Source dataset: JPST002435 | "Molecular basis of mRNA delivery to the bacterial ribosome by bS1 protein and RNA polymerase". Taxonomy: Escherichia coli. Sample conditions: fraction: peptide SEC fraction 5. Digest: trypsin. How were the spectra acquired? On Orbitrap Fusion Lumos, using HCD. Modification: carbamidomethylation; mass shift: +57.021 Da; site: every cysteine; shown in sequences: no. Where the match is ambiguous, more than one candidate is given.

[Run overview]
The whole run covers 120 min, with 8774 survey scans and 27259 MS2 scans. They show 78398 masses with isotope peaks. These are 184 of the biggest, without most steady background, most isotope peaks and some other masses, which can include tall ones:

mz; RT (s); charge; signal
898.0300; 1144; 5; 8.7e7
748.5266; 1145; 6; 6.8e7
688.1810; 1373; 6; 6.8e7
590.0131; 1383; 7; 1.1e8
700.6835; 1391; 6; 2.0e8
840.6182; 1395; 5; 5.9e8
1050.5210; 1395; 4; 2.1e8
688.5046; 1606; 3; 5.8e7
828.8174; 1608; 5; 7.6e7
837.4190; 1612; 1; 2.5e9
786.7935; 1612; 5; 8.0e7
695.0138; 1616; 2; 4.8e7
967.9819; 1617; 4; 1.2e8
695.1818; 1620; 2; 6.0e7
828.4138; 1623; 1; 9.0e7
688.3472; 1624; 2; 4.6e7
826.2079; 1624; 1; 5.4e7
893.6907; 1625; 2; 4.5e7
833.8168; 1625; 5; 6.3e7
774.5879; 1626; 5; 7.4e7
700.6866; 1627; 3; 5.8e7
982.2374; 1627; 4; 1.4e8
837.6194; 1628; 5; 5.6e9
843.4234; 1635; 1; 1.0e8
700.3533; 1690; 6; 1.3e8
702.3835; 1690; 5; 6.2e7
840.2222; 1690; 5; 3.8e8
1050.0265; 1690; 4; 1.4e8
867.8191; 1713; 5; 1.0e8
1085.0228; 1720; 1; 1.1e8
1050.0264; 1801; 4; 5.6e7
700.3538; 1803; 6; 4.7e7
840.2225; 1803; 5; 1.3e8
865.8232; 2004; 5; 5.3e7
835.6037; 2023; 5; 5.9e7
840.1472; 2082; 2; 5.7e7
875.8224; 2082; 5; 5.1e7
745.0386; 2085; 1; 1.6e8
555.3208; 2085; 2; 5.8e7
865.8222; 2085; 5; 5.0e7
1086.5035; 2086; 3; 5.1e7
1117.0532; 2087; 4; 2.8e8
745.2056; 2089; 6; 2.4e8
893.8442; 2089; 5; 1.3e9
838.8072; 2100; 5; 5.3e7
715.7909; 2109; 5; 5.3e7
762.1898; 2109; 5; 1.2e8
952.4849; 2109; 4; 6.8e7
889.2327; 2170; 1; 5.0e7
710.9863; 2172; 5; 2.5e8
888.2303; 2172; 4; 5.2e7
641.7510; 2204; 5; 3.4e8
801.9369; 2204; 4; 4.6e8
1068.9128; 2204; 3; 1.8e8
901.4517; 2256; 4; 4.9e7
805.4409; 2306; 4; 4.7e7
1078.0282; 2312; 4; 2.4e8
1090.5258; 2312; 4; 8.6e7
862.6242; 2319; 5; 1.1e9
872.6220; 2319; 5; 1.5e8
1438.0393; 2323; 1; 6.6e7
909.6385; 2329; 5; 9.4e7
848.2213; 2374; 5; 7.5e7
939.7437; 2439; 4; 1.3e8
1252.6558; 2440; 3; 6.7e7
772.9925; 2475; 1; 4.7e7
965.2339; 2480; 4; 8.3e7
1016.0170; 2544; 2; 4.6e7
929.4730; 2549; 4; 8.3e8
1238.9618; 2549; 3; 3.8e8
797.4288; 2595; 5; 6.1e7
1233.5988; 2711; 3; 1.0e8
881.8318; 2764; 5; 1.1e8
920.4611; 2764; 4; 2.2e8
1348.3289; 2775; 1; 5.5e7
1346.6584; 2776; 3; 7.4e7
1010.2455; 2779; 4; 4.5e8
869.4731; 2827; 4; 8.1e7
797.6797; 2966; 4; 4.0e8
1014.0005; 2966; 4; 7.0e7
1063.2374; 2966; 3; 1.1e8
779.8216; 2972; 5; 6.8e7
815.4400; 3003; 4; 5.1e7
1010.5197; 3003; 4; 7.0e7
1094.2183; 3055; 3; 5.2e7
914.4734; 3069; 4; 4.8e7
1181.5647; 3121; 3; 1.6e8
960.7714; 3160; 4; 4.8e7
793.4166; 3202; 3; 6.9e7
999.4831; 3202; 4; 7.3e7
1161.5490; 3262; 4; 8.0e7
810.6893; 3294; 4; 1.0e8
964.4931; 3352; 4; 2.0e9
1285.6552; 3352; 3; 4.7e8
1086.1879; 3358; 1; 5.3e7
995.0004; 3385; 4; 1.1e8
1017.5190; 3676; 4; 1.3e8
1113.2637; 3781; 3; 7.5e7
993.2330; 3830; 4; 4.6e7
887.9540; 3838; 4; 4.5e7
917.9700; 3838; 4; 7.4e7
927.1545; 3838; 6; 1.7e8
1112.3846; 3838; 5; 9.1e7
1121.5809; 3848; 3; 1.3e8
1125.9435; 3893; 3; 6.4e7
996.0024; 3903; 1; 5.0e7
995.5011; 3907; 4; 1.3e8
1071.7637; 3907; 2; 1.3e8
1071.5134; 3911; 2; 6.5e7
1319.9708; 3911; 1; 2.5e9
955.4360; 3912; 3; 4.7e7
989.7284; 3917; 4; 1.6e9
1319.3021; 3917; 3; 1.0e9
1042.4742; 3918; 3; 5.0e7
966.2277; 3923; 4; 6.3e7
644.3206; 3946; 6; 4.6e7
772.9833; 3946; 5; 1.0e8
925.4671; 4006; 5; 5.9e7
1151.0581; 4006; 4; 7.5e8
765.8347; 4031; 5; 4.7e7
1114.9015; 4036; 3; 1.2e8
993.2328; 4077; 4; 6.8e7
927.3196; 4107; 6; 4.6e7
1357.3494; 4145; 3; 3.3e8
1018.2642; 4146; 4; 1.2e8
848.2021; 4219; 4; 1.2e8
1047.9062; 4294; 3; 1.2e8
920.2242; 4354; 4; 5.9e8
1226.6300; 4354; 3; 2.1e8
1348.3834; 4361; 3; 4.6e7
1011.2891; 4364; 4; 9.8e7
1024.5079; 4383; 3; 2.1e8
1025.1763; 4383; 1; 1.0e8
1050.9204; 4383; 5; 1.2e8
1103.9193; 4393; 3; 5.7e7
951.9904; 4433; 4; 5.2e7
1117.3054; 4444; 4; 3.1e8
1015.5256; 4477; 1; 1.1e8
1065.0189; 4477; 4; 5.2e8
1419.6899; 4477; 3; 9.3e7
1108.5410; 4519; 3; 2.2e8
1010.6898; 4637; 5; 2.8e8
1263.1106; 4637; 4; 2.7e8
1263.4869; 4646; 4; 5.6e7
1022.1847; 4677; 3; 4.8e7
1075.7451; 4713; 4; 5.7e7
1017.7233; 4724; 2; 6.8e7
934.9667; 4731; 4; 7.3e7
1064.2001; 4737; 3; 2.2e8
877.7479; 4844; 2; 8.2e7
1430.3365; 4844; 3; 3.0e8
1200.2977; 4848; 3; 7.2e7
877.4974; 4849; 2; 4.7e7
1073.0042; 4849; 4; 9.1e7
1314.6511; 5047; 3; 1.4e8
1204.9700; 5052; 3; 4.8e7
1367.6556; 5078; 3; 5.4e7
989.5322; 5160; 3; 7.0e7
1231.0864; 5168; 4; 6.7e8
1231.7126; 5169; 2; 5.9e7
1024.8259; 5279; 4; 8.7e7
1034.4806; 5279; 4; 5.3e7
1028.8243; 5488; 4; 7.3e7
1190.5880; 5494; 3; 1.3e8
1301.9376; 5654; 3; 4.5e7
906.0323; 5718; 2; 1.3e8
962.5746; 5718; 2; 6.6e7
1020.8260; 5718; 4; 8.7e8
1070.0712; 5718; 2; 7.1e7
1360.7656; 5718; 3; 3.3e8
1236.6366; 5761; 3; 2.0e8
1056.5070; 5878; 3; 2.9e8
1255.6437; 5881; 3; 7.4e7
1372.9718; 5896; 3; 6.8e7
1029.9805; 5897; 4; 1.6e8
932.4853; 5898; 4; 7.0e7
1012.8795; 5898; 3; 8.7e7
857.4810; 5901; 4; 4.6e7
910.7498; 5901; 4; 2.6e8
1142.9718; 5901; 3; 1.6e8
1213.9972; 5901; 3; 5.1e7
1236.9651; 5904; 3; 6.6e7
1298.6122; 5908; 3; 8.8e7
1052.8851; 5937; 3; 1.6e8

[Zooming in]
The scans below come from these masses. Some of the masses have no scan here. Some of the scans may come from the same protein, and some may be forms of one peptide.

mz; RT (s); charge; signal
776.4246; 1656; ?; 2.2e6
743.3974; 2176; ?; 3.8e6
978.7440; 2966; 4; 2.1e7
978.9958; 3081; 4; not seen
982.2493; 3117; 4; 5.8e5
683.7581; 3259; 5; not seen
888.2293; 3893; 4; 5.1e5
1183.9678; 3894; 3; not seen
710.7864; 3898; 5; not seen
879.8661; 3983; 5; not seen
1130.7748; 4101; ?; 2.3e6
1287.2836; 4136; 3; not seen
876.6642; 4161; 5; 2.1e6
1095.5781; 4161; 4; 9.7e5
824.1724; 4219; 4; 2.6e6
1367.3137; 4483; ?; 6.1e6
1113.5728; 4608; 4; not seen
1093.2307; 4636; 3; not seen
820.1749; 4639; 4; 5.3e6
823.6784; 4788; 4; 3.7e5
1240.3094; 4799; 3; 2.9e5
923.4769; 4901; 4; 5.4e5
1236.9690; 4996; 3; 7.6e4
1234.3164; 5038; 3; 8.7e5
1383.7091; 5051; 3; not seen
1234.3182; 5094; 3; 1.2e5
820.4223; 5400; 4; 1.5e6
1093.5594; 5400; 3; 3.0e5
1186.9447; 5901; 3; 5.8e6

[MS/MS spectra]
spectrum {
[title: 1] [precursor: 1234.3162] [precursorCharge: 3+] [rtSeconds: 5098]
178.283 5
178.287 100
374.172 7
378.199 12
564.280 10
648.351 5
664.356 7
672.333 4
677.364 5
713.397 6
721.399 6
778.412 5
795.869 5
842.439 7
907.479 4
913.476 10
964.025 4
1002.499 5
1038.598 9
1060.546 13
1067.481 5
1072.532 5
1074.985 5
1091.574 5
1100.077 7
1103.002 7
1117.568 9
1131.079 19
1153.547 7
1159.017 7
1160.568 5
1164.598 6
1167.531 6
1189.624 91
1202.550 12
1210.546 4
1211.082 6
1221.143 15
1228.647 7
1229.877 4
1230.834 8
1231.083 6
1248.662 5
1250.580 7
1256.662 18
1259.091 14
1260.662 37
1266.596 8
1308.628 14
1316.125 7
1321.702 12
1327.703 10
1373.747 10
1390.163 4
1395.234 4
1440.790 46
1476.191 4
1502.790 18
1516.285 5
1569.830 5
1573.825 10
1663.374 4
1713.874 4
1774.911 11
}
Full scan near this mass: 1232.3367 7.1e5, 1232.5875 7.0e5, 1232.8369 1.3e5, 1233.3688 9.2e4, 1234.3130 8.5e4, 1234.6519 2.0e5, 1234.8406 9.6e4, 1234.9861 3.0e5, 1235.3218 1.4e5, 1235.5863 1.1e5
Candidates: unassigned

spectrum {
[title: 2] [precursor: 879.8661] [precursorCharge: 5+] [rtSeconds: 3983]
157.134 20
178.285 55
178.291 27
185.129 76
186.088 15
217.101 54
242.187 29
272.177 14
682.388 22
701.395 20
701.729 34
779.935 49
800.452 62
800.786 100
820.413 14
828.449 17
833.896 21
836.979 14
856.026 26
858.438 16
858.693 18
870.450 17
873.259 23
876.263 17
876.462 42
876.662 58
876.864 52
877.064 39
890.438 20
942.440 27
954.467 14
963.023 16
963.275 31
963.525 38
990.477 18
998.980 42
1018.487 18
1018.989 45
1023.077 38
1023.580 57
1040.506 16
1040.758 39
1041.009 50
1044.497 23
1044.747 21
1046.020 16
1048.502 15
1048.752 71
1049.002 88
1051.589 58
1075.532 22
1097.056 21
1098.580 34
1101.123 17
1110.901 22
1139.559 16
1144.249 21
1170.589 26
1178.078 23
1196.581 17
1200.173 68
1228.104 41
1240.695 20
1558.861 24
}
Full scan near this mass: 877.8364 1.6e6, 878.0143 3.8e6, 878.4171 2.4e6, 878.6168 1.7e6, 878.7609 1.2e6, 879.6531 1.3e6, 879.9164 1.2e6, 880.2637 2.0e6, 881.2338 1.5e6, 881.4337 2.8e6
Candidates:
1. EMASQQGETM(+15.99)SGPLHIGLIPTVGPYLLPHIIPMLHQTFPK - 0.40
2. EM(+15.99)ASQQGETMSGPLHIGLIPTVGPYLLPHIIPMLHQTFPK - 0.20
3. none of these - 0.40
From: Hydrogen peroxide-inducible genes activator (oxyR, P0ACQ6), if the peptide is right
Peak identities, assuming the first: {"1098.580": "y9", "1558.861": "y13", "779.935": "y13^2", "1023.077": "y17^2", "682.388": "y17^3", "1051.589": "y18^2", "701.395": "y18^3", "1101.123": "y19^2", "1200.173": "y21^2", "800.452": "y21^3", "942.440": "b18^2", "998.980": "b19^2", "876.263": "precursor-H2O^5", "876.462": "precursor-NH3^5", "701.729": "y18^3 iso1", "800.786": "y21^3 iso1", "876.662": "precursor-NH3^5 iso1", "876.864": "precursor-NH3^5 iso2", "877.064": "precursor-NH3^5 iso3", "1023.580": "y17^2 iso1"}

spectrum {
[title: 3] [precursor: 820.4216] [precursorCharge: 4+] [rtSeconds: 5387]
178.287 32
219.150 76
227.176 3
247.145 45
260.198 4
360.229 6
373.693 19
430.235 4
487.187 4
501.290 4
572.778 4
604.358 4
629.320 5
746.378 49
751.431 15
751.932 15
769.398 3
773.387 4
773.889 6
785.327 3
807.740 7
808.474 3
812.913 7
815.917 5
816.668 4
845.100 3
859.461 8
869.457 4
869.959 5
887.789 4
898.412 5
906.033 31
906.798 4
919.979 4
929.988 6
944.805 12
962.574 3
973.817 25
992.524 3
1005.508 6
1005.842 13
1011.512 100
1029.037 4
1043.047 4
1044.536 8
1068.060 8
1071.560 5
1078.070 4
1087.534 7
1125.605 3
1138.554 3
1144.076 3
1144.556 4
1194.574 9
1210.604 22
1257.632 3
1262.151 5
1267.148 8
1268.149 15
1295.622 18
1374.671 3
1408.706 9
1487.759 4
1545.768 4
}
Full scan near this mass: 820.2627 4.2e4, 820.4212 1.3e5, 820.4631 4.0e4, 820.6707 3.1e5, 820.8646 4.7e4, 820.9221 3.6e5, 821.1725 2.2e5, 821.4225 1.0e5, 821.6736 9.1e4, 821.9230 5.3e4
Candidates:
1. FVLSN(+0.98)GHGSMLIYSLLHLTGYDLPMEELK - 0.90
From: Transketolase 1 (tktA, P27302)
Peak identities: {"260.198": "y2", "746.378": "y6", "373.693": "y6^2", "859.461": "y7", "430.235": "y7^2", "1194.574": "y10", "1295.622": "y11", "1408.706": "y12", "1545.768": "y13", "773.387": "y13^2", "929.988": "y16^2", "1011.512": "y17^2", "1068.060": "y18^2", "1262.151": "y22^2", "944.805": "y25^3", "973.817": "y26^3", "1044.536": "y28^3", "247.145": "b2", "360.229": "b3", "1144.556": "b11", "572.778": "b11^2", "1257.632": "b12", "629.320": "b12^2", "992.524": "b18^2", "1043.047": "b19^2", "1071.560": "b20^2", "1210.604": "b22^2", "1267.148": "b23^2", "845.100": "b23^3", "1144.076": "b21-H2O^2", "219.150": "a2", "815.917": "precursor-H2O^4", "227.176": "internal LI", "487.187": "internal PMEE", "773.889": "y13^2 iso1"}

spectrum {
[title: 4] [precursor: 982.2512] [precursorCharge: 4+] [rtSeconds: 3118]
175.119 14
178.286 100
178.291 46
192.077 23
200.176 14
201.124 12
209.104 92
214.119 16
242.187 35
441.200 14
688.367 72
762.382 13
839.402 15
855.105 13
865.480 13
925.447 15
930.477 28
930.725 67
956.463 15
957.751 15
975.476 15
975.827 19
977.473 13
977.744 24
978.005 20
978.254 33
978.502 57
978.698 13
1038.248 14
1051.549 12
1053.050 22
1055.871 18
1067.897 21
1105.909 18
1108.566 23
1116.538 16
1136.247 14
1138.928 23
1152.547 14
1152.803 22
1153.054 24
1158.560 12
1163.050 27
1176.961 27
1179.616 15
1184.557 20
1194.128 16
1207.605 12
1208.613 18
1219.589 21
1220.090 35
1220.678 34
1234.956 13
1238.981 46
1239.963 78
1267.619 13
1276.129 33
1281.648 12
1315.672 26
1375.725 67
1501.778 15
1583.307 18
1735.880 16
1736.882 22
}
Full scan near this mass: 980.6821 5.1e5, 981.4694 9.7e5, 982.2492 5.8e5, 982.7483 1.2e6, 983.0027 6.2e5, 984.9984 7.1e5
Candidates:
1. AHPDVELYTASIDQGLNE(+14.02)HGYIIPGLGDAGDKIFGTK - 0.25
2. AHPDVELYTASID(+14.02)QGLNEHGYIIPGLGDAGDKIFGTK - 0.10
3. none of these - 0.65
From: Uracil phosphoribosyltransferase (upp, P0A8F2), if the peptide is right
Peak identities, assuming the first: {"865.480": "y8", "1051.549": "y10", "1108.566": "y11", "1375.725": "y14", "688.367": "y14^2", "1136.247": "y32^3", "1207.605": "y34^3", "1239.963": "y35^3", "209.104": "b2", "762.382": "b7", "925.447": "b8", "1184.557": "b11", "1163.050": "b21^2", "1219.589": "b22^2", "1276.129": "b23^2", "975.476": "b18-H2O^2", "1267.619": "b23-NH3^2", "977.744": "precursor-H2O^4", "441.200": "internal PDVE", "1220.090": "b22^2 iso1"}

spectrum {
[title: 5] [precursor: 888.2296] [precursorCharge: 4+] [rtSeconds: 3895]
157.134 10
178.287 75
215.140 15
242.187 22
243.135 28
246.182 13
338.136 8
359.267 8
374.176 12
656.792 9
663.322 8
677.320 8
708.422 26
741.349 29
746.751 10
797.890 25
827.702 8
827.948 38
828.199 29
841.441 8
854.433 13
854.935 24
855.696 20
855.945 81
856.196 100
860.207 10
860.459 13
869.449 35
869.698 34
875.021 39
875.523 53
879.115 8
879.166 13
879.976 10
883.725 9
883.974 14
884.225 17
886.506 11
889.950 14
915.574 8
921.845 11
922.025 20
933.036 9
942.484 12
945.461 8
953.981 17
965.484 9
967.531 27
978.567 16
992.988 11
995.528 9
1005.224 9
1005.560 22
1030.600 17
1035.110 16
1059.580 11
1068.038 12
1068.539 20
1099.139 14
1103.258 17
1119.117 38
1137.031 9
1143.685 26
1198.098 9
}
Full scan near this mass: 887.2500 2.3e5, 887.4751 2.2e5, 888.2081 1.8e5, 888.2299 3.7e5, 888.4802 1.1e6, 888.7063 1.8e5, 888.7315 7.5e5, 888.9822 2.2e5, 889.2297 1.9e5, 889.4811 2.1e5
Candidates:
1. LEMYLHEAQTHQLLAQLDSGKLDCVILALVK - 0.99
From: Hydrogen peroxide-inducible genes activator (oxyR, P0ACQ6)
Peak identities: {"246.182": "y2", "359.267": "y3", "915.574": "y8", "1030.600": "y9", "1143.685": "y10", "708.422": "y13^2", "886.506": "y16^2", "922.025": "y17^2", "978.567": "y18^2", "1035.110": "y19^2", "1099.139": "y20^2", "921.845": "y25^3", "967.531": "y26^3", "1005.224": "y27^3", "1059.580": "y28^3", "1103.258": "y29^3", "827.702": "y29^4", "243.135": "b2", "374.176": "b3", "677.320": "b11^2", "741.349": "b12^2", "797.890": "b13^2", "854.433": "b14^2", "889.950": "b15^2", "953.981": "b16^2", "1068.038": "b18^2", "879.115": "b23^3", "965.484": "b25^3", "945.461": "b16-NH3^2", "215.140": "a2", "883.725": "precursor-H2O^4", "883.974": "precursor-NH3^4", "854.935": "b14^2 iso1", "884.225": "precursor-NH3^4 iso1", "1005.560": "y27^3 iso1", "1068.539": "b18^2 iso1"}

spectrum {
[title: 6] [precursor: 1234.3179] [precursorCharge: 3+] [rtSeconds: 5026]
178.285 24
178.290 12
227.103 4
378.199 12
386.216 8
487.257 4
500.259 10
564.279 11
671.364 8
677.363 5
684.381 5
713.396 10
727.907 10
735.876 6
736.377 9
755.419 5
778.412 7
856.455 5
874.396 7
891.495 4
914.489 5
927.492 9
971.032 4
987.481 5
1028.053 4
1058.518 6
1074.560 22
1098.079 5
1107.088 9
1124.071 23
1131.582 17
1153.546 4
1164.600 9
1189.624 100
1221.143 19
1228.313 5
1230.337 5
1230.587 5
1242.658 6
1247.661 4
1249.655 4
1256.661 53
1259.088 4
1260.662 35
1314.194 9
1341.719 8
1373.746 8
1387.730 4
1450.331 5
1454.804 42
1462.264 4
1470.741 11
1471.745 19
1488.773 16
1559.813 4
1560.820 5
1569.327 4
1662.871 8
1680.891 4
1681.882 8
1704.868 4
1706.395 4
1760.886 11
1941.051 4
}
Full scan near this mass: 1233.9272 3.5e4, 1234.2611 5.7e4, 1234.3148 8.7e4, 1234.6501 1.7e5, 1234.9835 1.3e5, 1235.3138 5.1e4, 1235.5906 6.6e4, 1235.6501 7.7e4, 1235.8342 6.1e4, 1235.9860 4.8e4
Candidates:
1. KASQNAIE(+14.02)AFGPLLPEFLGGSADLAPSNLTLWSGSK - 0.90
From: Transketolase 1 (tktA, P27302)
Peak identities: {"378.199": "y4", "564.279": "y5", "677.363": "y6", "778.412": "y7", "891.495": "y8", "1189.624": "y11", "1260.662": "y12", "1373.746": "y13", "1488.773": "y14", "1559.813": "y15", "1760.886": "y18", "1124.071": "y22^2", "1314.194": "y26^2", "1387.730": "y27^2", "713.396": "b7", "856.455": "b8", "927.492": "b9", "1074.560": "b10", "1131.582": "b11", "1341.719": "b13", "671.364": "b13^2", "1454.804": "b14", "727.907": "b14^2", "1680.891": "b16", "914.489": "b17^2", "1941.051": "b18", "971.032": "b18^2", "1028.053": "b20^2", "1107.088": "b22^2", "1164.600": "b23^2", "1221.143": "b24^2", "1256.661": "b25^2", "1462.264": "b29^2", "1569.327": "b31^2", "1242.658": "y12-H2O", "1471.745": "y14-NH3", "736.377": "y14-NH3^2", "1098.079": "b22-H2O^2", "1247.661": "b25-H2O^2", "1560.820": "b31-NH3^2", "1228.313": "precursor-H2O^3", "227.103": "internal PE", "487.257": "internal LPEF", "1681.882": "b16 iso1"}

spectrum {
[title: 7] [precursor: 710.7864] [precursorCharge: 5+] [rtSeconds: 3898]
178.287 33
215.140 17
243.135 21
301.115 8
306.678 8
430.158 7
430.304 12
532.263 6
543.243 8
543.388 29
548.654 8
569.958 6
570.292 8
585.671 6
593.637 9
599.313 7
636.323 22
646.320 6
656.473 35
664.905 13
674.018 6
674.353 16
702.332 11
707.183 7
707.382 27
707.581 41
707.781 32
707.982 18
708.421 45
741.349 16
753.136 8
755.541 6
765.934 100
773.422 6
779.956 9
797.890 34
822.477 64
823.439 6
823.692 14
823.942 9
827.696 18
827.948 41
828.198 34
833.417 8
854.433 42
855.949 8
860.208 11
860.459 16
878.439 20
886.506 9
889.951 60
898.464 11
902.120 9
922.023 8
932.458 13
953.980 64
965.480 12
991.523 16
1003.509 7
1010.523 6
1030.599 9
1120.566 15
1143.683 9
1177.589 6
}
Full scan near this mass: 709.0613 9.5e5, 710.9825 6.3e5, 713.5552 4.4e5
The same neutral mass as scan 5, in a different charge state and at about the same time. Shared peaks include scan 5's b15^2, b16^2, b25^3, y9, y10, y13^2, y16^2 and y17^2.
Candidates:
1. LEMYLHEAQTHQLLAQLDSGKLDCVILALVK - 0.99
From: Hydrogen peroxide-inducible genes activator (oxyR, P0ACQ6)
Peak identities: {"430.304": "y4", "543.388": "y5", "656.473": "y6", "755.541": "y7", "1030.599": "y9", "1143.683": "y10", "664.905": "y12^2", "708.421": "y13^2", "765.934": "y14^2", "822.477": "y15^2", "548.654": "y15^3", "886.506": "y16^2", "922.023": "y17^2", "243.135": "b2", "741.349": "b12^2", "797.890": "b13^2", "532.263": "b13^3", "854.433": "b14^2", "569.958": "b14^3", "889.951": "b15^2", "593.637": "b15^3", "953.980": "b16^2", "636.323": "b16^3", "1010.523": "b17^2", "674.018": "b17^3", "932.458": "b24^3", "965.480": "b25^3", "215.140": "a2", "707.183": "precursor-H2O^5", "707.382": "precursor-NH3^5", "570.292": "b14^3 iso1", "707.581": "precursor-NH3^5 iso1", "707.781": "precursor-NH3^5 iso2", "707.982": "precursor-NH3^5 iso3"}

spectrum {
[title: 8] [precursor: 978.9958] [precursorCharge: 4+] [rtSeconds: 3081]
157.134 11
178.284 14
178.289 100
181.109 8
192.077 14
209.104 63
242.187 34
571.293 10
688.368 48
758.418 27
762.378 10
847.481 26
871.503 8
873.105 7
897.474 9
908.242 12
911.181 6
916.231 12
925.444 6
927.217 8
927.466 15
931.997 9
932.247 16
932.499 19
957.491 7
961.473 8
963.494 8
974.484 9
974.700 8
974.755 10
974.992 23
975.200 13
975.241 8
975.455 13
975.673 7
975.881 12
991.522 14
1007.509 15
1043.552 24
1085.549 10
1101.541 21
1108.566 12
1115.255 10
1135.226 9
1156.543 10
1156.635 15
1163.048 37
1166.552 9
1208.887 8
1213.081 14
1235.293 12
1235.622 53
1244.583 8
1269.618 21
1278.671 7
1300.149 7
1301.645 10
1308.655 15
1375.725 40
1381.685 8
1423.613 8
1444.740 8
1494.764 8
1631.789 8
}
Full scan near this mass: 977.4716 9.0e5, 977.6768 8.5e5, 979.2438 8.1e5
Candidates:
1. AHPDVELYTASIDQGLN(+0.98)EHGYIIPGLGDAGDKIFGTK - 0.60
2. AHPDVELYTASIDQ(+0.98)GLNEHGYIIPGLGDAGDKIFGTK - 0.25
3. none of these - 0.15
From: Uracil phosphoribosyltransferase (upp, P0A8F2)
Peak identities, assuming the first: {"1108.566": "y11", "1278.671": "y13", "1375.725": "y14", "688.368": "y14^2", "1308.655": "y25^2", "1494.764": "y29^2", "1235.622": "y35^3", "209.104": "b2", "762.378": "b7", "925.444": "b8", "1156.543": "b21^2", "1213.081": "b22^2", "1269.618": "b23^2", "1300.149": "y25-NH3^2", "1166.552": "b11-H2O", "181.109": "a2", "974.484": "precursor-H2O^4"}

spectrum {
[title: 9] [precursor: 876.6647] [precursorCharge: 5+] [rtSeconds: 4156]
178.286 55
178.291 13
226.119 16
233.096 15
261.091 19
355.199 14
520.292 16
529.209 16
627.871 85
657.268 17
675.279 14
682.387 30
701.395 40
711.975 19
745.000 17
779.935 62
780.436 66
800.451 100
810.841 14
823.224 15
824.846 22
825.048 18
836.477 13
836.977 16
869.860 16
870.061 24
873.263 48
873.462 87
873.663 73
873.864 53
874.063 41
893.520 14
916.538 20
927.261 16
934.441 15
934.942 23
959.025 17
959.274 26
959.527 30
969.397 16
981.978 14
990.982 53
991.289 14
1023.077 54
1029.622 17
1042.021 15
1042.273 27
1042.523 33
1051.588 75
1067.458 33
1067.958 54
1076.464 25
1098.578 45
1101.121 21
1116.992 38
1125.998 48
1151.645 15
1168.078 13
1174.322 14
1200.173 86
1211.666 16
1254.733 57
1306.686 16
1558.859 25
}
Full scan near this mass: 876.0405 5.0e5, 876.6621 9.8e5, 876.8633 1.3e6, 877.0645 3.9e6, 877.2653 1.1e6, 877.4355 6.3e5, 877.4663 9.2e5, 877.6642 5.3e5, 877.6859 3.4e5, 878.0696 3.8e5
Candidates:
1. EMASQQGETMSGPLHIGLIPTVGPYLLPHIIPMLHQTFPK - 0.90
From: Hydrogen peroxide-inducible genes activator (oxyR, P0ACQ6)
Peak identities: {"1098.578": "y9", "1211.666": "y10", "1558.859": "y13", "779.935": "y13^2", "520.292": "y13^3", "836.477": "y14^2", "1023.077": "y17^2", "682.387": "y17^3", "1051.588": "y18^2", "701.395": "y18^3", "1101.121": "y19^2", "1151.645": "y20^2", "1200.173": "y21^2", "800.451": "y21^3", "261.091": "b2", "675.279": "b6", "934.441": "b18^2", "990.982": "b19^2", "1168.078": "b23^2", "529.209": "b5-H2O", "657.268": "b6-H2O", "981.978": "b19-H2O^2", "233.096": "a2", "873.263": "precursor-NH3^5", "355.199": "internal SGPL", "780.436": "y13^2 iso1", "836.977": "y14^2 iso1", "873.462": "precursor-NH3^5 iso1", "873.663": "precursor-NH3^5 iso2", "873.864": "precursor-NH3^5 iso3", "934.942": "b18^2 iso1"}

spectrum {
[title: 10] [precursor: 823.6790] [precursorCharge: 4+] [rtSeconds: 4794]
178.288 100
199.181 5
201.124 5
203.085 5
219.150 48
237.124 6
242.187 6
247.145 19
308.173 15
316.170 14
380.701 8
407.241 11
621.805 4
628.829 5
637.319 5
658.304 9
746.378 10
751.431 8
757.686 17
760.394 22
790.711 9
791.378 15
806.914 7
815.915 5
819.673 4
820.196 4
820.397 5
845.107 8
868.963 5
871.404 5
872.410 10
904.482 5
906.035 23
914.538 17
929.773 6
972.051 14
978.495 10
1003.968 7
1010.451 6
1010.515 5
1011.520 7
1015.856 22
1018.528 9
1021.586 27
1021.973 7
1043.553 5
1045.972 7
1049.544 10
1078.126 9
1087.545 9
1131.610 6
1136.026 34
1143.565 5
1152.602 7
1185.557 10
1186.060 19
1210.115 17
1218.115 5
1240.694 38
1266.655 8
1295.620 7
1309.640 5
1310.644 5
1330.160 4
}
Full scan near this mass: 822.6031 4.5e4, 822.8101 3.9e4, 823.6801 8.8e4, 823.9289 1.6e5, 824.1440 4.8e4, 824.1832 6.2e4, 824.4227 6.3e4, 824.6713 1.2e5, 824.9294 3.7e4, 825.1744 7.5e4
Candidates:
1. FVLSNGHGSMLIYSLLHLTGYDLPME(+14.02)ELK - 0.20
2. FVLSNGHGSMLIYSLLHLTGYDLPMEE(+14.02)LK - 0.20
3. none of these - 0.60
From: Transketolase 1 (tktA, P27302), if the peptide is right
Peak identities, assuming the first: {"760.394": "y6", "380.701": "y6^2", "1309.640": "y11", "1018.528": "y17^2", "1131.610": "y19^2", "1015.856": "y27^3", "247.145": "b2", "1143.565": "b11", "628.829": "b12^2", "1152.602": "b21^2", "1210.115": "b22^2", "1266.655": "b23^2", "242.187": "y2-H2O", "219.150": "a2", "1310.644": "y11 iso1"}

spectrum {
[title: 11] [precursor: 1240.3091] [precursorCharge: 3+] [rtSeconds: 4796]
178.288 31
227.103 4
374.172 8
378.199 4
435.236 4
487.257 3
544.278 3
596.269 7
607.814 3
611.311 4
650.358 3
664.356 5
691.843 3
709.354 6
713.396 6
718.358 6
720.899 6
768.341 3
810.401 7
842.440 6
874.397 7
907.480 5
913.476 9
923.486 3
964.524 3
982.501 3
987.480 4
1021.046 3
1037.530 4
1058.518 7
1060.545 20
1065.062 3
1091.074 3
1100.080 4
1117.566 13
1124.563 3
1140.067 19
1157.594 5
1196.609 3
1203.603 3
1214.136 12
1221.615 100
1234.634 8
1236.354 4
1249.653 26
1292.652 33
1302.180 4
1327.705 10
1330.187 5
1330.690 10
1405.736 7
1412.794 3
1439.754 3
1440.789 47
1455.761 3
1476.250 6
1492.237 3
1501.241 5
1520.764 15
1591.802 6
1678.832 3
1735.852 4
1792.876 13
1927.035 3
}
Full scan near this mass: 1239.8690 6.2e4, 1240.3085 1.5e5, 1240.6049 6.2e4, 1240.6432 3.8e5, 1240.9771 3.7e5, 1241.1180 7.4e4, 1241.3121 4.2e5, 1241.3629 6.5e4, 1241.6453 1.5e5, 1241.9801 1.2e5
Candidates:
1. KASQNAIEAFGPLLPEFLGGSADLAPSNLTLW(+31.99)SGSK - 0.90
From: Transketolase 1 (tktA, P27302)
Peak identities: {"378.199": "y4", "596.269": "y5", "709.354": "y6", "810.401": "y7", "923.486": "y8", "1037.530": "y9", "1124.563": "y10", "1221.615": "y11", "611.311": "y11^2", "1292.652": "y12", "1405.736": "y13", "1520.764": "y14", "1591.802": "y15", "1678.832": "y16", "1735.852": "y17", "1792.876": "y18", "1140.067": "y22^2", "1196.609": "y23^2", "1330.187": "y26^2", "713.396": "b7", "842.440": "b8", "913.476": "b9", "1060.545": "b10", "1117.566": "b11", "607.814": "b12^2", "1327.705": "b13", "664.356": "b13^2", "1440.789": "b14", "720.899": "b14^2", "907.480": "b17^2", "1927.035": "b18", "1021.046": "b20^2", "1100.080": "b22^2", "1157.594": "b23^2", "1214.136": "b24^2", "1249.653": "b25^2", "1203.603": "y11-H2O", "1091.074": "b22-H2O^2", "1412.794": "a14", "1234.634": "precursor-NH3^3", "227.103": "internal PE", "374.172": "internal PEF", "487.257": "internal LPEF", "544.278": "internal PEFLG", "1330.690": "y26^2 iso1"}

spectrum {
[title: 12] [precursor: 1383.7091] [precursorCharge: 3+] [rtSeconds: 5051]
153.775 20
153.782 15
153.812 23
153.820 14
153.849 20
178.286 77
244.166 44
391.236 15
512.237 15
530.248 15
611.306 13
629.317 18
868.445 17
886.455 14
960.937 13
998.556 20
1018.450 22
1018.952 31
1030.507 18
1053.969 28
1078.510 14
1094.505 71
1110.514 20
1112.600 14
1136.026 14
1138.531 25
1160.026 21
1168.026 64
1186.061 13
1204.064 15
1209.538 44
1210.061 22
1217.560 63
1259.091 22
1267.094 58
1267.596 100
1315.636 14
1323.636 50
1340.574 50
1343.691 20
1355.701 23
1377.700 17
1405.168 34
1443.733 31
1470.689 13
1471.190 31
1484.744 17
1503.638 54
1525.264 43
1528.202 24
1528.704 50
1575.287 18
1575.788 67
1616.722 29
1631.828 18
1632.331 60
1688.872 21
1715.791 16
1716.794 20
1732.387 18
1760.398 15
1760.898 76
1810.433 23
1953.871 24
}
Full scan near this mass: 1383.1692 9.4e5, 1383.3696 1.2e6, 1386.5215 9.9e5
Candidates: unassigned

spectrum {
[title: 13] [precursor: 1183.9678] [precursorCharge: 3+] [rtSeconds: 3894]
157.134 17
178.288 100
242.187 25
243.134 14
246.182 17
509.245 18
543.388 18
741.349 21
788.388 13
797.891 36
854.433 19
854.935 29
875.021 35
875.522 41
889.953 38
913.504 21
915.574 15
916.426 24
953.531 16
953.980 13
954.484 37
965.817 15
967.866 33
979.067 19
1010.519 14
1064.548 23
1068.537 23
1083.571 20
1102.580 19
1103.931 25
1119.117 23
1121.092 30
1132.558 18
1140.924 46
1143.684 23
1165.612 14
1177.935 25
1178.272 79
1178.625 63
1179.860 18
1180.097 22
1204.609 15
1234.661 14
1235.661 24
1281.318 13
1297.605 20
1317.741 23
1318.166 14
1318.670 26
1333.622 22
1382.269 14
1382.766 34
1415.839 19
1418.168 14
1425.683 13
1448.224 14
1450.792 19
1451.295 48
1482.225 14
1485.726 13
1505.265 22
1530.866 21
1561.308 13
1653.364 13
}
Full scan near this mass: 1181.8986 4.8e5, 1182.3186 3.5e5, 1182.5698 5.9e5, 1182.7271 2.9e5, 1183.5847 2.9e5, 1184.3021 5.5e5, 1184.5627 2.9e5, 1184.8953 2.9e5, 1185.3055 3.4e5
Same neutral mass as scan 5, in a different charge state and at about the same time. Recurring here: scan 5's b12^2, b13^2, b14^2, b15^2, b16^2, y2, y8 and y10.
Candidates:
1. LEMYLHEAQTHQLLAQLDSGKLDCVILALVK - 0.99
From: Hydrogen peroxide-inducible genes activator (oxyR, P0ACQ6)
Peak identities: {"246.182": "y2", "543.388": "y5", "915.574": "y8", "1143.684": "y10", "1415.839": "y13", "1530.866": "y14", "1317.741": "y24^2", "1382.269": "y25^2", "1450.792": "y26^2", "243.134": "b2", "916.426": "b7", "741.349": "b12^2", "797.891": "b13^2", "854.433": "b14^2", "889.953": "b15^2", "953.980": "b16^2", "1010.519": "b17^2", "1318.166": "b23^2", "913.504": "y17-NH3^2", "854.935": "b14^2 iso1", "1318.670": "b23^2 iso1", "1382.766": "y25^2 iso1", "1451.295": "y26^2 iso1"}

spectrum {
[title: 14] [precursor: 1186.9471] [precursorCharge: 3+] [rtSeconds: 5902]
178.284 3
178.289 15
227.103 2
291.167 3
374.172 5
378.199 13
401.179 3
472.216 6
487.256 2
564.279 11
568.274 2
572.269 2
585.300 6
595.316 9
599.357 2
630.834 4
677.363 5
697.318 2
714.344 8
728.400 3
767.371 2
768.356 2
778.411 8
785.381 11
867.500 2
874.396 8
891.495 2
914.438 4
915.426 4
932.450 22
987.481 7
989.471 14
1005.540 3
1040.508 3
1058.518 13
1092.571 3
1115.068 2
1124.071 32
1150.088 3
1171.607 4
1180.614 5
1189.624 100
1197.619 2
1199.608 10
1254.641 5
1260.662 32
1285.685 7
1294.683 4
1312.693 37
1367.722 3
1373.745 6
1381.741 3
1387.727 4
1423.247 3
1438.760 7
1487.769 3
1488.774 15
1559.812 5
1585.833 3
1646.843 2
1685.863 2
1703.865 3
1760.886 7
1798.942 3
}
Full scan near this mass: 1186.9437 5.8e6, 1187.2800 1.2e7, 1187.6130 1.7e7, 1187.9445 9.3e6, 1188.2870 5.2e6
Compared with scan 6, this peptide measures about 142.11 Da lighter. Shared peaks include that scan's y11, y12, y13, y14, y15, y18, y22^2 and y27^2. Shifted by that mass: scan 6's b8 to 714.344 (b7 here), b9 to 785.381 (b8 here), b10 to 932.450 (b9 here), b11 to 989.471 (b10 here), b13 to 1199.608 (b12 here).
Candidates:
1. ASQNAIEAFGPLLPEFLGGSADLAPSNLTLWSGSK - 0.99
From: Transketolase 1 (tktA, P27302)
Peak identities: {"291.167": "y3", "378.199": "y4", "564.279": "y5", "677.363": "y6", "778.411": "y7", "891.495": "y8", "1005.540": "y9", "1092.571": "y10", "1189.624": "y11", "595.316": "y11^2", "1260.662": "y12", "630.834": "y12^2", "1373.745": "y13", "1488.774": "y14", "1559.812": "y15", "1646.843": "y16", "1703.865": "y17", "1760.886": "y18", "1124.071": "y22^2", "1180.614": "y23^2", "1285.685": "y25^2", "1387.727": "y27^2", "1423.247": "y28^2", "1487.769": "y29^2", "401.179": "b4", "472.216": "b5", "585.300": "b6", "714.344": "b7", "785.381": "b8", "932.450": "b9", "989.471": "b10", "1199.608": "b12", "1312.693": "b13", "1685.863": "b16", "1798.942": "b17", "1171.607": "y11-H2O", "1115.068": "y22-H2O^2", "568.274": "b6-NH3", "697.318": "b7-NH3", "767.371": "b8-H2O", "768.356": "b8-NH3", "914.438": "b9-H2O", "915.426": "b9-NH3", "1294.683": "b13-H2O", "227.103": "internal PE", "374.172": "internal PEF", "487.256": "internal LPEF"}

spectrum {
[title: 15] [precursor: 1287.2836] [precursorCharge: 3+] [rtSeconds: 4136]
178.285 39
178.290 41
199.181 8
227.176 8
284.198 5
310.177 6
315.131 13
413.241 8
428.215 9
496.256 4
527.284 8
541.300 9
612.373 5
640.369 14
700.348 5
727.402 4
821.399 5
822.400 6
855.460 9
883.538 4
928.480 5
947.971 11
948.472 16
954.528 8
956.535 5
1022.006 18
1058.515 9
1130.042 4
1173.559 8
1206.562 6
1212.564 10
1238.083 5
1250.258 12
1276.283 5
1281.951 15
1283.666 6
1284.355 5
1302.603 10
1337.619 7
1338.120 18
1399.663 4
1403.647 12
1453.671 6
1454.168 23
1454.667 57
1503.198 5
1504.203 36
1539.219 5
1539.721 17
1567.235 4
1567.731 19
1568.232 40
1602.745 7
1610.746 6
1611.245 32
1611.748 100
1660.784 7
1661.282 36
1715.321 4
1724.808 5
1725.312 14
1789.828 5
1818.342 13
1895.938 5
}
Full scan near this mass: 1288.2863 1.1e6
Candidates:
1. ILGEQVSGAVTMAEESTDFPGVSRPQDMGGLGFWYK - 0.90
From: 1,4-alpha-glucan branching enzyme GlgB (glgB, Q8X6X6)
Peak identities: {"310.177": "y2", "496.256": "y3", "700.348": "y5", "1058.515": "y9", "821.399": "y14^2", "947.971": "y17^2", "1337.619": "y24^2", "1453.671": "y26^2", "1503.198": "y27^2", "1567.235": "y29^2", "1610.746": "y30^2", "227.176": "b2", "284.198": "b3", "413.241": "b4", "541.300": "b5", "640.369": "b6", "727.402": "b7", "855.460": "b9", "954.528": "b10", "199.181": "a2", "612.373": "a6", "948.472": "y17^2 iso1", "1338.120": "y24^2 iso1"}

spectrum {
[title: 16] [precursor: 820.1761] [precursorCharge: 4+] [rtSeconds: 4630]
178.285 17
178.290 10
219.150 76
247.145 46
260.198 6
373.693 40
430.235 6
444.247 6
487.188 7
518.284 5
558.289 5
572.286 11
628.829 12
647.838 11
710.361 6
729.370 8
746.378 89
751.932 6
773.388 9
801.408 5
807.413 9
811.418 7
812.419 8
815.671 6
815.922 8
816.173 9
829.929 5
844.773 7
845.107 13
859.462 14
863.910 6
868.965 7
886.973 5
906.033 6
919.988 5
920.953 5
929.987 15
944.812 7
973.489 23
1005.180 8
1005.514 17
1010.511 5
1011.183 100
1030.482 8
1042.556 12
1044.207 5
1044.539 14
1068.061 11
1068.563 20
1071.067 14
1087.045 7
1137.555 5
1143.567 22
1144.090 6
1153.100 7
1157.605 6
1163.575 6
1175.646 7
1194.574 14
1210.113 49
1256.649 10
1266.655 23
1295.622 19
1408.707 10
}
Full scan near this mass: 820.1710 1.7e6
Relative to scan 3, the neutral mass is about 0.98 Da lighter. Shared peaks include that scan's y7, y7^2, y10, y11, y12, y13^2, y16^2 and y18^2. Shifted by that mass, divided by the ion's charge: that scan's b11 to 1143.567, b11^2 to 572.286, b12 to 1256.649, b12^2 to 628.829, b19^2 to 1042.556.
Candidates:
1. FVLSNGHGSMLIYSLLHLTGYDLPMEELK - 0.99
From: Transketolase 1 (tktA, P27302)
Peak identities: {"260.198": "y2", "518.284": "y4", "746.378": "y6", "373.693": "y6^2", "859.462": "y7", "430.235": "y7^2", "1137.555": "y9", "1194.574": "y10", "1295.622": "y11", "1408.707": "y12", "773.388": "y13^2", "829.929": "y14^2", "929.987": "y16^2", "1068.061": "y18^2", "973.489": "y26^3", "1011.183": "y27^3", "1044.207": "y28^3", "247.145": "b2", "1030.482": "b10", "1143.567": "b11", "572.286": "b11^2", "1256.649": "b12", "628.829": "b12^2", "710.361": "b13^2", "1042.556": "b19^2", "1071.067": "b20^2", "1210.113": "b22^2", "1266.655": "b23^2", "844.773": "b23^3", "801.408": "b15-H2O^2", "1144.090": "b21-NH3^2", "219.150": "a2", "815.671": "precursor-H2O^4", "815.922": "precursor-NH3^4", "487.188": "internal PMEE", "816.173": "precursor-NH3^4 iso1", "845.107": "b23^3 iso1", "1044.539": "y28^3 iso1", "1068.563": "y18^2 iso1"}

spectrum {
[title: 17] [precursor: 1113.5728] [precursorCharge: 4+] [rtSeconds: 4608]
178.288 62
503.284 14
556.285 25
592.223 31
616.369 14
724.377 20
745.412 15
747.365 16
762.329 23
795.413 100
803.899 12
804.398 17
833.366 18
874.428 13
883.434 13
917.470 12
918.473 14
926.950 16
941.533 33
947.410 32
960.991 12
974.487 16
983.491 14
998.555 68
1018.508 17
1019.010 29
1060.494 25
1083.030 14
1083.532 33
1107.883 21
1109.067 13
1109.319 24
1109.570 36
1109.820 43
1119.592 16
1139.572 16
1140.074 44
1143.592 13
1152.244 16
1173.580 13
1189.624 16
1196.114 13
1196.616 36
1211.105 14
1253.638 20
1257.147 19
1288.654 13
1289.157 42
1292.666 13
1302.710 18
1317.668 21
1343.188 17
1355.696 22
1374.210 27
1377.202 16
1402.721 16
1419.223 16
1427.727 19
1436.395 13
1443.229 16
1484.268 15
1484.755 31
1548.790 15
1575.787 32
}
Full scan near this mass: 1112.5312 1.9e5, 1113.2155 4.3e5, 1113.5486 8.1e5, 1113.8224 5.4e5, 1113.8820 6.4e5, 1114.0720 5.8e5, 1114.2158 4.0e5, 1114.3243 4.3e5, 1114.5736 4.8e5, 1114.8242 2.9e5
Candidates:
1. FRELASEVGSLLTYEATADLETEKVTIEGWNGPVEIDQIK - 0.90
From: Uracil phosphoribosyltransferase (upp, P0A8F2)
Peak identities: {"503.284": "y4", "616.369": "y5", "745.412": "y6", "941.533": "y8", "998.555": "y9", "1355.696": "y12", "1484.755": "y13", "1257.147": "y22^2", "1292.666": "y23^2", "1343.188": "y24^2", "1443.229": "y26^2", "1189.624": "b11", "1302.710": "b12", "1377.202": "b25^2", "918.473": "b25^3", "1427.727": "b26^2", "1484.268": "b27^2", "1548.790": "b28^2", "960.991": "b18-H2O^2", "1018.508": "b19-H2O^2", "1139.572": "b21-H2O^2", "1419.223": "b26-NH3^2", "1109.067": "precursor-H2O^4", "1109.319": "precursor-NH3^4", "1019.010": "b19-H2O^2 iso1", "1109.570": "precursor-NH3^4 iso1", "1109.820": "precursor-NH3^4 iso2"}

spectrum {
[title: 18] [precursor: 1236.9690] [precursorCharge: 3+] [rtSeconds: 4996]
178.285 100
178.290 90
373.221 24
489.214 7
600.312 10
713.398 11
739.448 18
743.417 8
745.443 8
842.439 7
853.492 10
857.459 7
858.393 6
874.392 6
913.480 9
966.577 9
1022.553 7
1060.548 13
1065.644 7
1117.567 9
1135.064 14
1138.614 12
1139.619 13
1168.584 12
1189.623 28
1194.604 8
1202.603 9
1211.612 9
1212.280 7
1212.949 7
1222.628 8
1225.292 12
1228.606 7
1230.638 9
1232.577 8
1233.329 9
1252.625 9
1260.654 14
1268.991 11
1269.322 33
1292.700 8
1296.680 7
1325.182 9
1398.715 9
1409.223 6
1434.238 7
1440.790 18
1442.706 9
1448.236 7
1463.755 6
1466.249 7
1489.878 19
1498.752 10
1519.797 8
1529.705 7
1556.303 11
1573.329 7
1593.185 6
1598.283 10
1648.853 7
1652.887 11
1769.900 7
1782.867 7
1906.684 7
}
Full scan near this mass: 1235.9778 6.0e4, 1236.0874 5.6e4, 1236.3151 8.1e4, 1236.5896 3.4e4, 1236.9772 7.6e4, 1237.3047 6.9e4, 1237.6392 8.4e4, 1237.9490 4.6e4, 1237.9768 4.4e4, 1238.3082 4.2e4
Candidates:
1. KASQNAIEAFGPLLPEFLGGSADLAPSNLTLWSGSK with a sodium ion in place of a proton (+21.982 Da) (unlocalised) - 0.40
2. none of these - 0.60
From: Transketolase 1 (tktA, P27302), if the peptide is right
Peak identities: {"1189.623": "y11", "1260.654": "y12", "1782.867": "y18", "1135.064": "y22^2", "1296.680": "y25^2", "1325.182": "y26^2", "1398.715": "y27^2", "1434.238": "y28^2", "1498.752": "y29^2", "600.312": "b6", "713.398": "b7", "842.439": "b8", "913.480": "b9", "1060.548": "b10", "1117.567": "b11", "1440.790": "b14", "1168.584": "b23^2", "1466.249": "b29^2", "1573.329": "b31^2"}

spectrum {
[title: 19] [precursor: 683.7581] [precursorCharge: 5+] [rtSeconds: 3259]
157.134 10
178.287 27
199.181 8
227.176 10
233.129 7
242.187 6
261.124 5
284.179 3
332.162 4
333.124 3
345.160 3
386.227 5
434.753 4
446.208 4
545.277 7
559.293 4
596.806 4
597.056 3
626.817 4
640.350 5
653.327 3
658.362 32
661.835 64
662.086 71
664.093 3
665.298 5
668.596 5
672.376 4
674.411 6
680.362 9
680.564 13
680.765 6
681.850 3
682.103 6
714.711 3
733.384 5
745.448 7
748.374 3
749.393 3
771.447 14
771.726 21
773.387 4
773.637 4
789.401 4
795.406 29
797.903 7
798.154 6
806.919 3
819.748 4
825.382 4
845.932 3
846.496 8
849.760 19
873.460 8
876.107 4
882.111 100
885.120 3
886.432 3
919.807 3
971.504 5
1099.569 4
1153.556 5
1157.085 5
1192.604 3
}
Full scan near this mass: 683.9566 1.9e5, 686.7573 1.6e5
Candidates:
1. ILVTCALPYAN(+0.98)GSIHLGHMLEHIQADVWVR - 0.85
2. none of these - 0.15
From: Methionine--tRNA ligase (metG, P00959)
Peak identities: {"873.460": "y7", "545.277": "y13^3", "845.932": "y14^2", "1099.569": "y19^2", "733.384": "y19^3", "1157.085": "y20^2", "771.726": "y20^3", "1192.604": "y21^2", "795.406": "y21^3", "849.760": "y22^3", "882.111": "y23^3", "919.807": "y24^3", "227.176": "b2", "658.362": "b6", "771.447": "b7", "640.350": "b6-H2O", "797.903": "b15-NH3^2", "199.181": "a2", "233.129": "internal PY-CO", "261.124": "internal PY", "332.162": "internal PYA", "333.124": "internal TCA", "345.160": "internal CAL", "446.208": "internal TCAL"}

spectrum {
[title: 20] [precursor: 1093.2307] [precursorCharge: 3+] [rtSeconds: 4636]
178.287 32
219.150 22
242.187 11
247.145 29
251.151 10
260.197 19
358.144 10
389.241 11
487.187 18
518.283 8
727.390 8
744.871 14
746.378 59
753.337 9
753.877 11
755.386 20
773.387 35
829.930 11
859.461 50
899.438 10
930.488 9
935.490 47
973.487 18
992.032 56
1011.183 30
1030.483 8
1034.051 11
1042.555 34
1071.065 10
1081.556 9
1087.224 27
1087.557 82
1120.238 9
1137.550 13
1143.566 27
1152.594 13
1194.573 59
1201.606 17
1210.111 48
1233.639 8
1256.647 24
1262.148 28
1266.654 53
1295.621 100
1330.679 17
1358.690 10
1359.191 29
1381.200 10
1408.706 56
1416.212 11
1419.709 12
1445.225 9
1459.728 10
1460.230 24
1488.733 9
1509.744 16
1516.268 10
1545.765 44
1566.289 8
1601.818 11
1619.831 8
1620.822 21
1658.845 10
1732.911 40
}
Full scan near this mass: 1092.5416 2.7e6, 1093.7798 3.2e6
The same neutral mass as scan 16, at another charge and at about the same time. The peaks in common include that scan's y9, y10, y11, y12, y13^2, y14^2, y26^3 and y27^3.
Candidates:
1. FVLSNGHGSMLIYSLLHLTGYDLPMEELK - 0.99
From: Transketolase 1 (tktA, P27302)
Peak identities: {"260.197": "y2", "389.241": "y3", "518.283": "y4", "746.378": "y6", "859.461": "y7", "1137.550": "y9", "1194.573": "y10", "1295.621": "y11", "1408.706": "y12", "1545.765": "y13", "773.387": "y13^2", "1658.845": "y14", "829.930": "y14^2", "1233.639": "y21^2", "1262.148": "y22^2", "1330.679": "y23^2", "1359.191": "y24^2", "1416.212": "y25^2", "1459.728": "y26^2", "973.487": "y26^3", "1516.268": "y27^2", "1011.183": "y27^3", "247.145": "b2", "755.386": "b7", "899.438": "b9", "1030.483": "b10", "1143.566": "b11", "1256.647": "b12", "1419.709": "b13", "753.877": "b14^2", "1619.831": "b15", "1732.911": "b16", "935.490": "b17^2", "992.032": "b18^2", "1042.555": "b19^2", "1071.065": "b20^2", "1152.594": "b21^2", "1210.111": "b22^2", "1266.654": "b23^2", "1445.225": "b26^2", "1509.744": "b27^2", "1566.289": "b28^2", "242.187": "y2-H2O", "1488.733": "b14-H2O", "744.871": "b14-H2O^2", "1601.818": "b15-H2O", "1034.051": "b19-NH3^2", "1201.606": "b22-NH3^2", "219.150": "a2", "727.390": "a7", "1087.224": "precursor-H2O^3", "1087.557": "precursor-NH3^3", "251.151": "internal LH", "358.144": "internal PME", "487.187": "internal PMEE", "1460.230": "y26^2 iso1"}

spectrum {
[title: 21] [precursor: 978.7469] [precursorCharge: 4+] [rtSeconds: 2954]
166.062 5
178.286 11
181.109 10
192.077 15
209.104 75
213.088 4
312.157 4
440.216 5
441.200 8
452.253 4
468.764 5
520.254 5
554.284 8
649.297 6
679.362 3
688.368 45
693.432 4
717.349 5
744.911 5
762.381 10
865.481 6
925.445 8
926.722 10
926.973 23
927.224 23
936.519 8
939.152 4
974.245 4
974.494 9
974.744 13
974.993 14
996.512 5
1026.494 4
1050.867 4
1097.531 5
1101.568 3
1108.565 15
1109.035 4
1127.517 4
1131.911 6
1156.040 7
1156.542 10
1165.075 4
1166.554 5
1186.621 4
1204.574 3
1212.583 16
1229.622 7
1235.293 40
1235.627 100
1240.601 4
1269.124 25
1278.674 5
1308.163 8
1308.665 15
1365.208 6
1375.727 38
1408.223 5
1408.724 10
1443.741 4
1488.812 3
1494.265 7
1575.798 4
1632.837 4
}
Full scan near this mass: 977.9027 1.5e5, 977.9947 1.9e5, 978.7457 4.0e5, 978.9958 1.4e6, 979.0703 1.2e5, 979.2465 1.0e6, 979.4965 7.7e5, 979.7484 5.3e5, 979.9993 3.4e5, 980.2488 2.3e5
Candidates:
1. AHPDVELYTASIDQGLNEHGYIIPGLGDAGDKIFGTK - 0.99
From: Uracil phosphoribosyltransferase (upp, P0A8F2)
Peak identities: {"452.253": "y4", "693.432": "y6", "865.481": "y8", "936.519": "y9", "468.764": "y9^2", "1108.565": "y11", "1278.674": "y13", "1375.727": "y14", "688.368": "y14^2", "1488.812": "y15", "744.911": "y15^2", "1101.568": "y21^2", "1186.621": "y23^2", "1308.163": "y25^2", "1408.223": "y27^2", "939.152": "y27^3", "1443.741": "y28^2", "1494.265": "y29^2", "996.512": "y29^3", "1575.798": "y30^2", "1050.867": "y30^3", "1235.293": "y35^3", "926.722": "y35^4", "209.104": "b2", "520.254": "b5", "649.297": "b6", "762.381": "b7", "925.445": "b8", "1026.494": "b9", "1097.531": "b10", "1156.040": "b21^2", "1212.583": "b22^2", "1269.124": "b23^2", "679.362": "y14-H2O^2", "1166.554": "b11-H2O", "181.109": "a2", "974.245": "precursor-H2O^4", "974.494": "precursor-NH3^4", "213.088": "internal PD", "312.157": "internal PDV", "440.216": "internal PGLGD", "441.200": "internal PDVE", "554.284": "internal PDVEL", "717.349": "internal PDVELY", "926.973": "y35^4 iso1", "927.224": "y35^4 iso2", "974.744": "precursor-NH3^4 iso1", "974.993": "precursor-NH3^4 iso2", "1156.542": "b21^2 iso1", "1235.627": "y35^3 iso1", "1308.665": "y25^2 iso1", "1408.724": "y27^2 iso1"}

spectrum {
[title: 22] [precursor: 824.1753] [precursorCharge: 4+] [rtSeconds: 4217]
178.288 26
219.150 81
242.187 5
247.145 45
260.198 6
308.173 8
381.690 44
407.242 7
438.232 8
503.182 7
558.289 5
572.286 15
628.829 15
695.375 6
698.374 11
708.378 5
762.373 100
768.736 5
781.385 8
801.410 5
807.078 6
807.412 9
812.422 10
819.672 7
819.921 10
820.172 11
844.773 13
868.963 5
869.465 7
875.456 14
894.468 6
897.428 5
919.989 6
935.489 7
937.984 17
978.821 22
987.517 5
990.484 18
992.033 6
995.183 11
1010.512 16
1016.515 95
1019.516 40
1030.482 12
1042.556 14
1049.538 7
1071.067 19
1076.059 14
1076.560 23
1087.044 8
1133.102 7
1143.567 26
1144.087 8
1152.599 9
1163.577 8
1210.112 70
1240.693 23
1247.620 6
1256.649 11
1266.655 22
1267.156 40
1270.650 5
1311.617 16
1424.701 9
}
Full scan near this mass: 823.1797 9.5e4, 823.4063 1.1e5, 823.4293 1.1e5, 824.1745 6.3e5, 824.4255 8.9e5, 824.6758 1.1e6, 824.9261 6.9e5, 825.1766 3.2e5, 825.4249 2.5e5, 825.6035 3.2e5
Compared with scan 16, the neutral mass is about 16.00 Da heavier. The peaks in common include that scan's b12, b12^2, b19^2, b20^2, b22^2, b23^2, b23^3 and y2. Moved by the same mass, divided by the ion's charge: that scan's y6 to 762.373, y6^2 to 381.690, y7 to 875.456, y7^2 to 438.232, y11 to 1311.617.
Candidates:
1. FVLSNGHGSMLIYSLLHLTGYDLPM(+15.99)EELK - 0.99
From: Transketolase 1 (tktA, P27302)
Peak identities: {"260.198": "y2", "762.373": "y6", "381.690": "y6^2", "875.456": "y7", "438.232": "y7^2", "990.484": "y8", "1311.617": "y11", "1424.701": "y12", "781.385": "y13^2", "894.468": "y15^2", "937.984": "y16^2", "1019.516": "y17^2", "1076.059": "y18^2", "978.821": "y26^3", "1016.515": "y27^3", "1049.538": "y28^3", "247.145": "b2", "1030.482": "b10", "1143.567": "b11", "572.286": "b11^2", "1256.649": "b12", "628.829": "b12^2", "935.489": "b17^2", "992.033": "b18^2", "1042.556": "b19^2", "695.375": "b19^3", "1071.067": "b20^2", "1152.599": "b21^2", "768.736": "b21^3", "1210.112": "b22^2", "807.078": "b22^3", "1266.655": "b23^2", "844.773": "b23^3", "242.187": "y2-H2O", "698.374": "y6-CH4SO", "1247.620": "y11-CH4SO", "987.517": "y17-CH4SO^2", "1010.512": "y17-H2O^2", "801.410": "b15-H2O^2", "1144.087": "b21-NH3^2", "219.150": "a2", "819.672": "precursor-H2O^4", "819.921": "precursor-NH3^4", "503.182": "internal PM(+15.99)EE", "807.412": "b22^3 iso1", "820.172": "precursor-NH3^4 iso1", "1076.560": "y18^2 iso1", "1267.156": "b23^2 iso1"}

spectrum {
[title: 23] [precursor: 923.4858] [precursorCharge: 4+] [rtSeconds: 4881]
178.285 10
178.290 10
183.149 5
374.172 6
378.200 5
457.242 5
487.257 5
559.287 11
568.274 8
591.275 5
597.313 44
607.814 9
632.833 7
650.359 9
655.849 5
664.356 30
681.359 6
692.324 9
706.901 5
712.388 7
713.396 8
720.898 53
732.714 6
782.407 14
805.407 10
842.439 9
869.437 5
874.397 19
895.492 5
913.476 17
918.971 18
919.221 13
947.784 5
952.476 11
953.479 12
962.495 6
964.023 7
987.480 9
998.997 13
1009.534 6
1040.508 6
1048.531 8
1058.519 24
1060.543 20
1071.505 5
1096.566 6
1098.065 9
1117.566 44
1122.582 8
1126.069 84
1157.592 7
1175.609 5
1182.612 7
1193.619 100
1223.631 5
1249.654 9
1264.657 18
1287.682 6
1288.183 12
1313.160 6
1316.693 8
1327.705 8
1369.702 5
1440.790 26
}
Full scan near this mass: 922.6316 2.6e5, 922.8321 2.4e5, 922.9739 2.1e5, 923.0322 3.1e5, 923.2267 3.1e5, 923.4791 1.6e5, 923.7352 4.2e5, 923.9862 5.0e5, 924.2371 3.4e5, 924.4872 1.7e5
Against scan 11, this peptide measures about 27.99 Da lighter. Shared peaks include that scan's b12^2, b13, b13^2, b14, b14^2, b23^2, b25^2 and y4. Shifted by that mass: scan 11's y5 to 568.274, y6 to 681.359, y7 to 782.407, y8 to 895.492, y9 to 1009.534.
Candidates:
1. KASQNAIEAFGPLLPEFLGGSADLAPSNLTLW(+3.99)SGSK - 0.90
From: Transketolase 1 (tktA, P27302)
Peak identities: {"378.200": "y4", "568.274": "y5", "681.359": "y6", "782.407": "y7", "895.492": "y8", "1009.534": "y9", "1096.566": "y10", "1193.619": "y11", "597.313": "y11^2", "1264.657": "y12", "632.833": "y12^2", "1126.069": "y22^2", "1182.612": "y23^2", "1287.682": "y25^2", "713.396": "b7", "842.439": "b8", "913.476": "b9", "457.242": "b9^2", "1060.543": "b10", "1117.566": "b11", "559.287": "b11^2", "607.814": "b12^2", "1327.705": "b13", "664.356": "b13^2", "1440.790": "b14", "720.898": "b14^2", "964.023": "b18^2", "1157.592": "b23^2", "1249.654": "b25^2", "1175.609": "y11-H2O", "655.849": "b13-NH3^2", "712.388": "b14-NH3^2", "919.221": "precursor-NH3^4", "374.172": "internal PEF", "487.257": "internal LPEF", "1288.183": "y25^2 iso1"}

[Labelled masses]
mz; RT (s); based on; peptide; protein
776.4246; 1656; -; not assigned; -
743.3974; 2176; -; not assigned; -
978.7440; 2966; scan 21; AHPDVELYTASIDQGLNEHGYIIPGLGDAGDKIFGTK; upp
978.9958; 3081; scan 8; AHPDVELYTASIDQGLN(+0.98)EHGYIIPGLGDAGDKIFGTK (site uncertain); upp
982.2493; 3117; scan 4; AHPDVELYTASIDQGLNE(+14.02)HGYIIPGLGDAGDKIFGTK (only a guess); upp, if the peptide is right
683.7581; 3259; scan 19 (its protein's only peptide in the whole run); ILVTCALPYAN(+0.98)GSIHLGHMLEHIQADVWVR; metG (rests on one peptide)
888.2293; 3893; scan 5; LEMYLHEAQTHQLLAQLDSGKLDCVILALVK; oxyR
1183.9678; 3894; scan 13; LEMYLHEAQTHQLLAQLDSGKLDCVILALVK; oxyR
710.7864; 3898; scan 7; LEMYLHEAQTHQLLAQLDSGKLDCVILALVK; oxyR
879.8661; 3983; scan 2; EMASQQGETM(+15.99)SGPLHIGLIPTVGPYLLPHIIPMLHQTFPK (only a guess); oxyR, if the peptide is right
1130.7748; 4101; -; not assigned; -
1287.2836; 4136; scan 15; ILGEQVSGAVTMAEESTDFPGVSRPQDMGGLGFWYK; glgB
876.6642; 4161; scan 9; EMASQQGETMSGPLHIGLIPTVGPYLLPHIIPMLHQTFPK; oxyR
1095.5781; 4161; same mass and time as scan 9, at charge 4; EMASQQGETMSGPLHIGLIPTVGPYLLPHIIPMLHQTFPK; oxyR
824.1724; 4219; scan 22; FVLSNGHGSMLIYSLLHLTGYDLPM(+15.99)EELK; tktA
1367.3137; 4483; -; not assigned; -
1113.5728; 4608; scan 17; FRELASEVGSLLTYEATADLETEKVTIEGWNGPVEIDQIK; upp
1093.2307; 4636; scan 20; FVLSNGHGSMLIYSLLHLTGYDLPMEELK; tktA
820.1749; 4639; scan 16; FVLSNGHGSMLIYSLLHLTGYDLPMEELK; tktA
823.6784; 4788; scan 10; FVLSNGHGSMLIYSLLHLTGYDLPME(+14.02)ELK (only a guess); tktA, if the peptide is right
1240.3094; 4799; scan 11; KASQNAIEAFGPLLPEFLGGSADLAPSNLTLW(+31.99)SGSK; tktA
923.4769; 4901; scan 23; KASQNAIEAFGPLLPEFLGGSADLAPSNLTLW(+3.99)SGSK; tktA
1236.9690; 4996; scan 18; KASQNAIEAFGPLLPEFLGGSADLAPSNLTLWSGSK with a sodium ion in place of a proton (+21.982 Da) (unlocalised) (only a guess); tktA, if the peptide is right
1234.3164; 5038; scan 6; KASQNAIE(+14.02)AFGPLLPEFLGGSADLAPSNLTLWSGSK; tktA
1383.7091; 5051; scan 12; not assigned; -
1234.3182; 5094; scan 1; not assigned; -
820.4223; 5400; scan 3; FVLSN(+0.98)GHGSMLIYSLLHLTGYDLPMEELK; tktA
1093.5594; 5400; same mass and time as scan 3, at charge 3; FVLSN(+0.98)GHGSMLIYSLLHLTGYDLPMEELK; tktA
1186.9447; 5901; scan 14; ASQNAIEAFGPLLPEFLGGSADLAPSNLTLWSGSK; tktA

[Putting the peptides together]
- Scans 3, 6, 11, 14, 16, 20, 22 and 23: 3 peptides of Transketolase 1 (tktA, P27302). These scans cover residues 60-88 and 359-394 of its 663 residues. Scans 10 and 18 may belong here too.
- Scans 5, 7, 9 and 13: 2 peptides of Hydrogen peroxide-inducible genes activator (oxyR, P0ACQ6). These scans cover residues 80-150 of its 305 residues. Scan 2 may belong here too.
- Scans 8, 17 and 21: 2 peptides of Uracil phosphoribosyltransferase (upp, P0A8F2). These scans cover residues 28-67 and 172-208 of its 208 residues. Scan 4 may belong here too.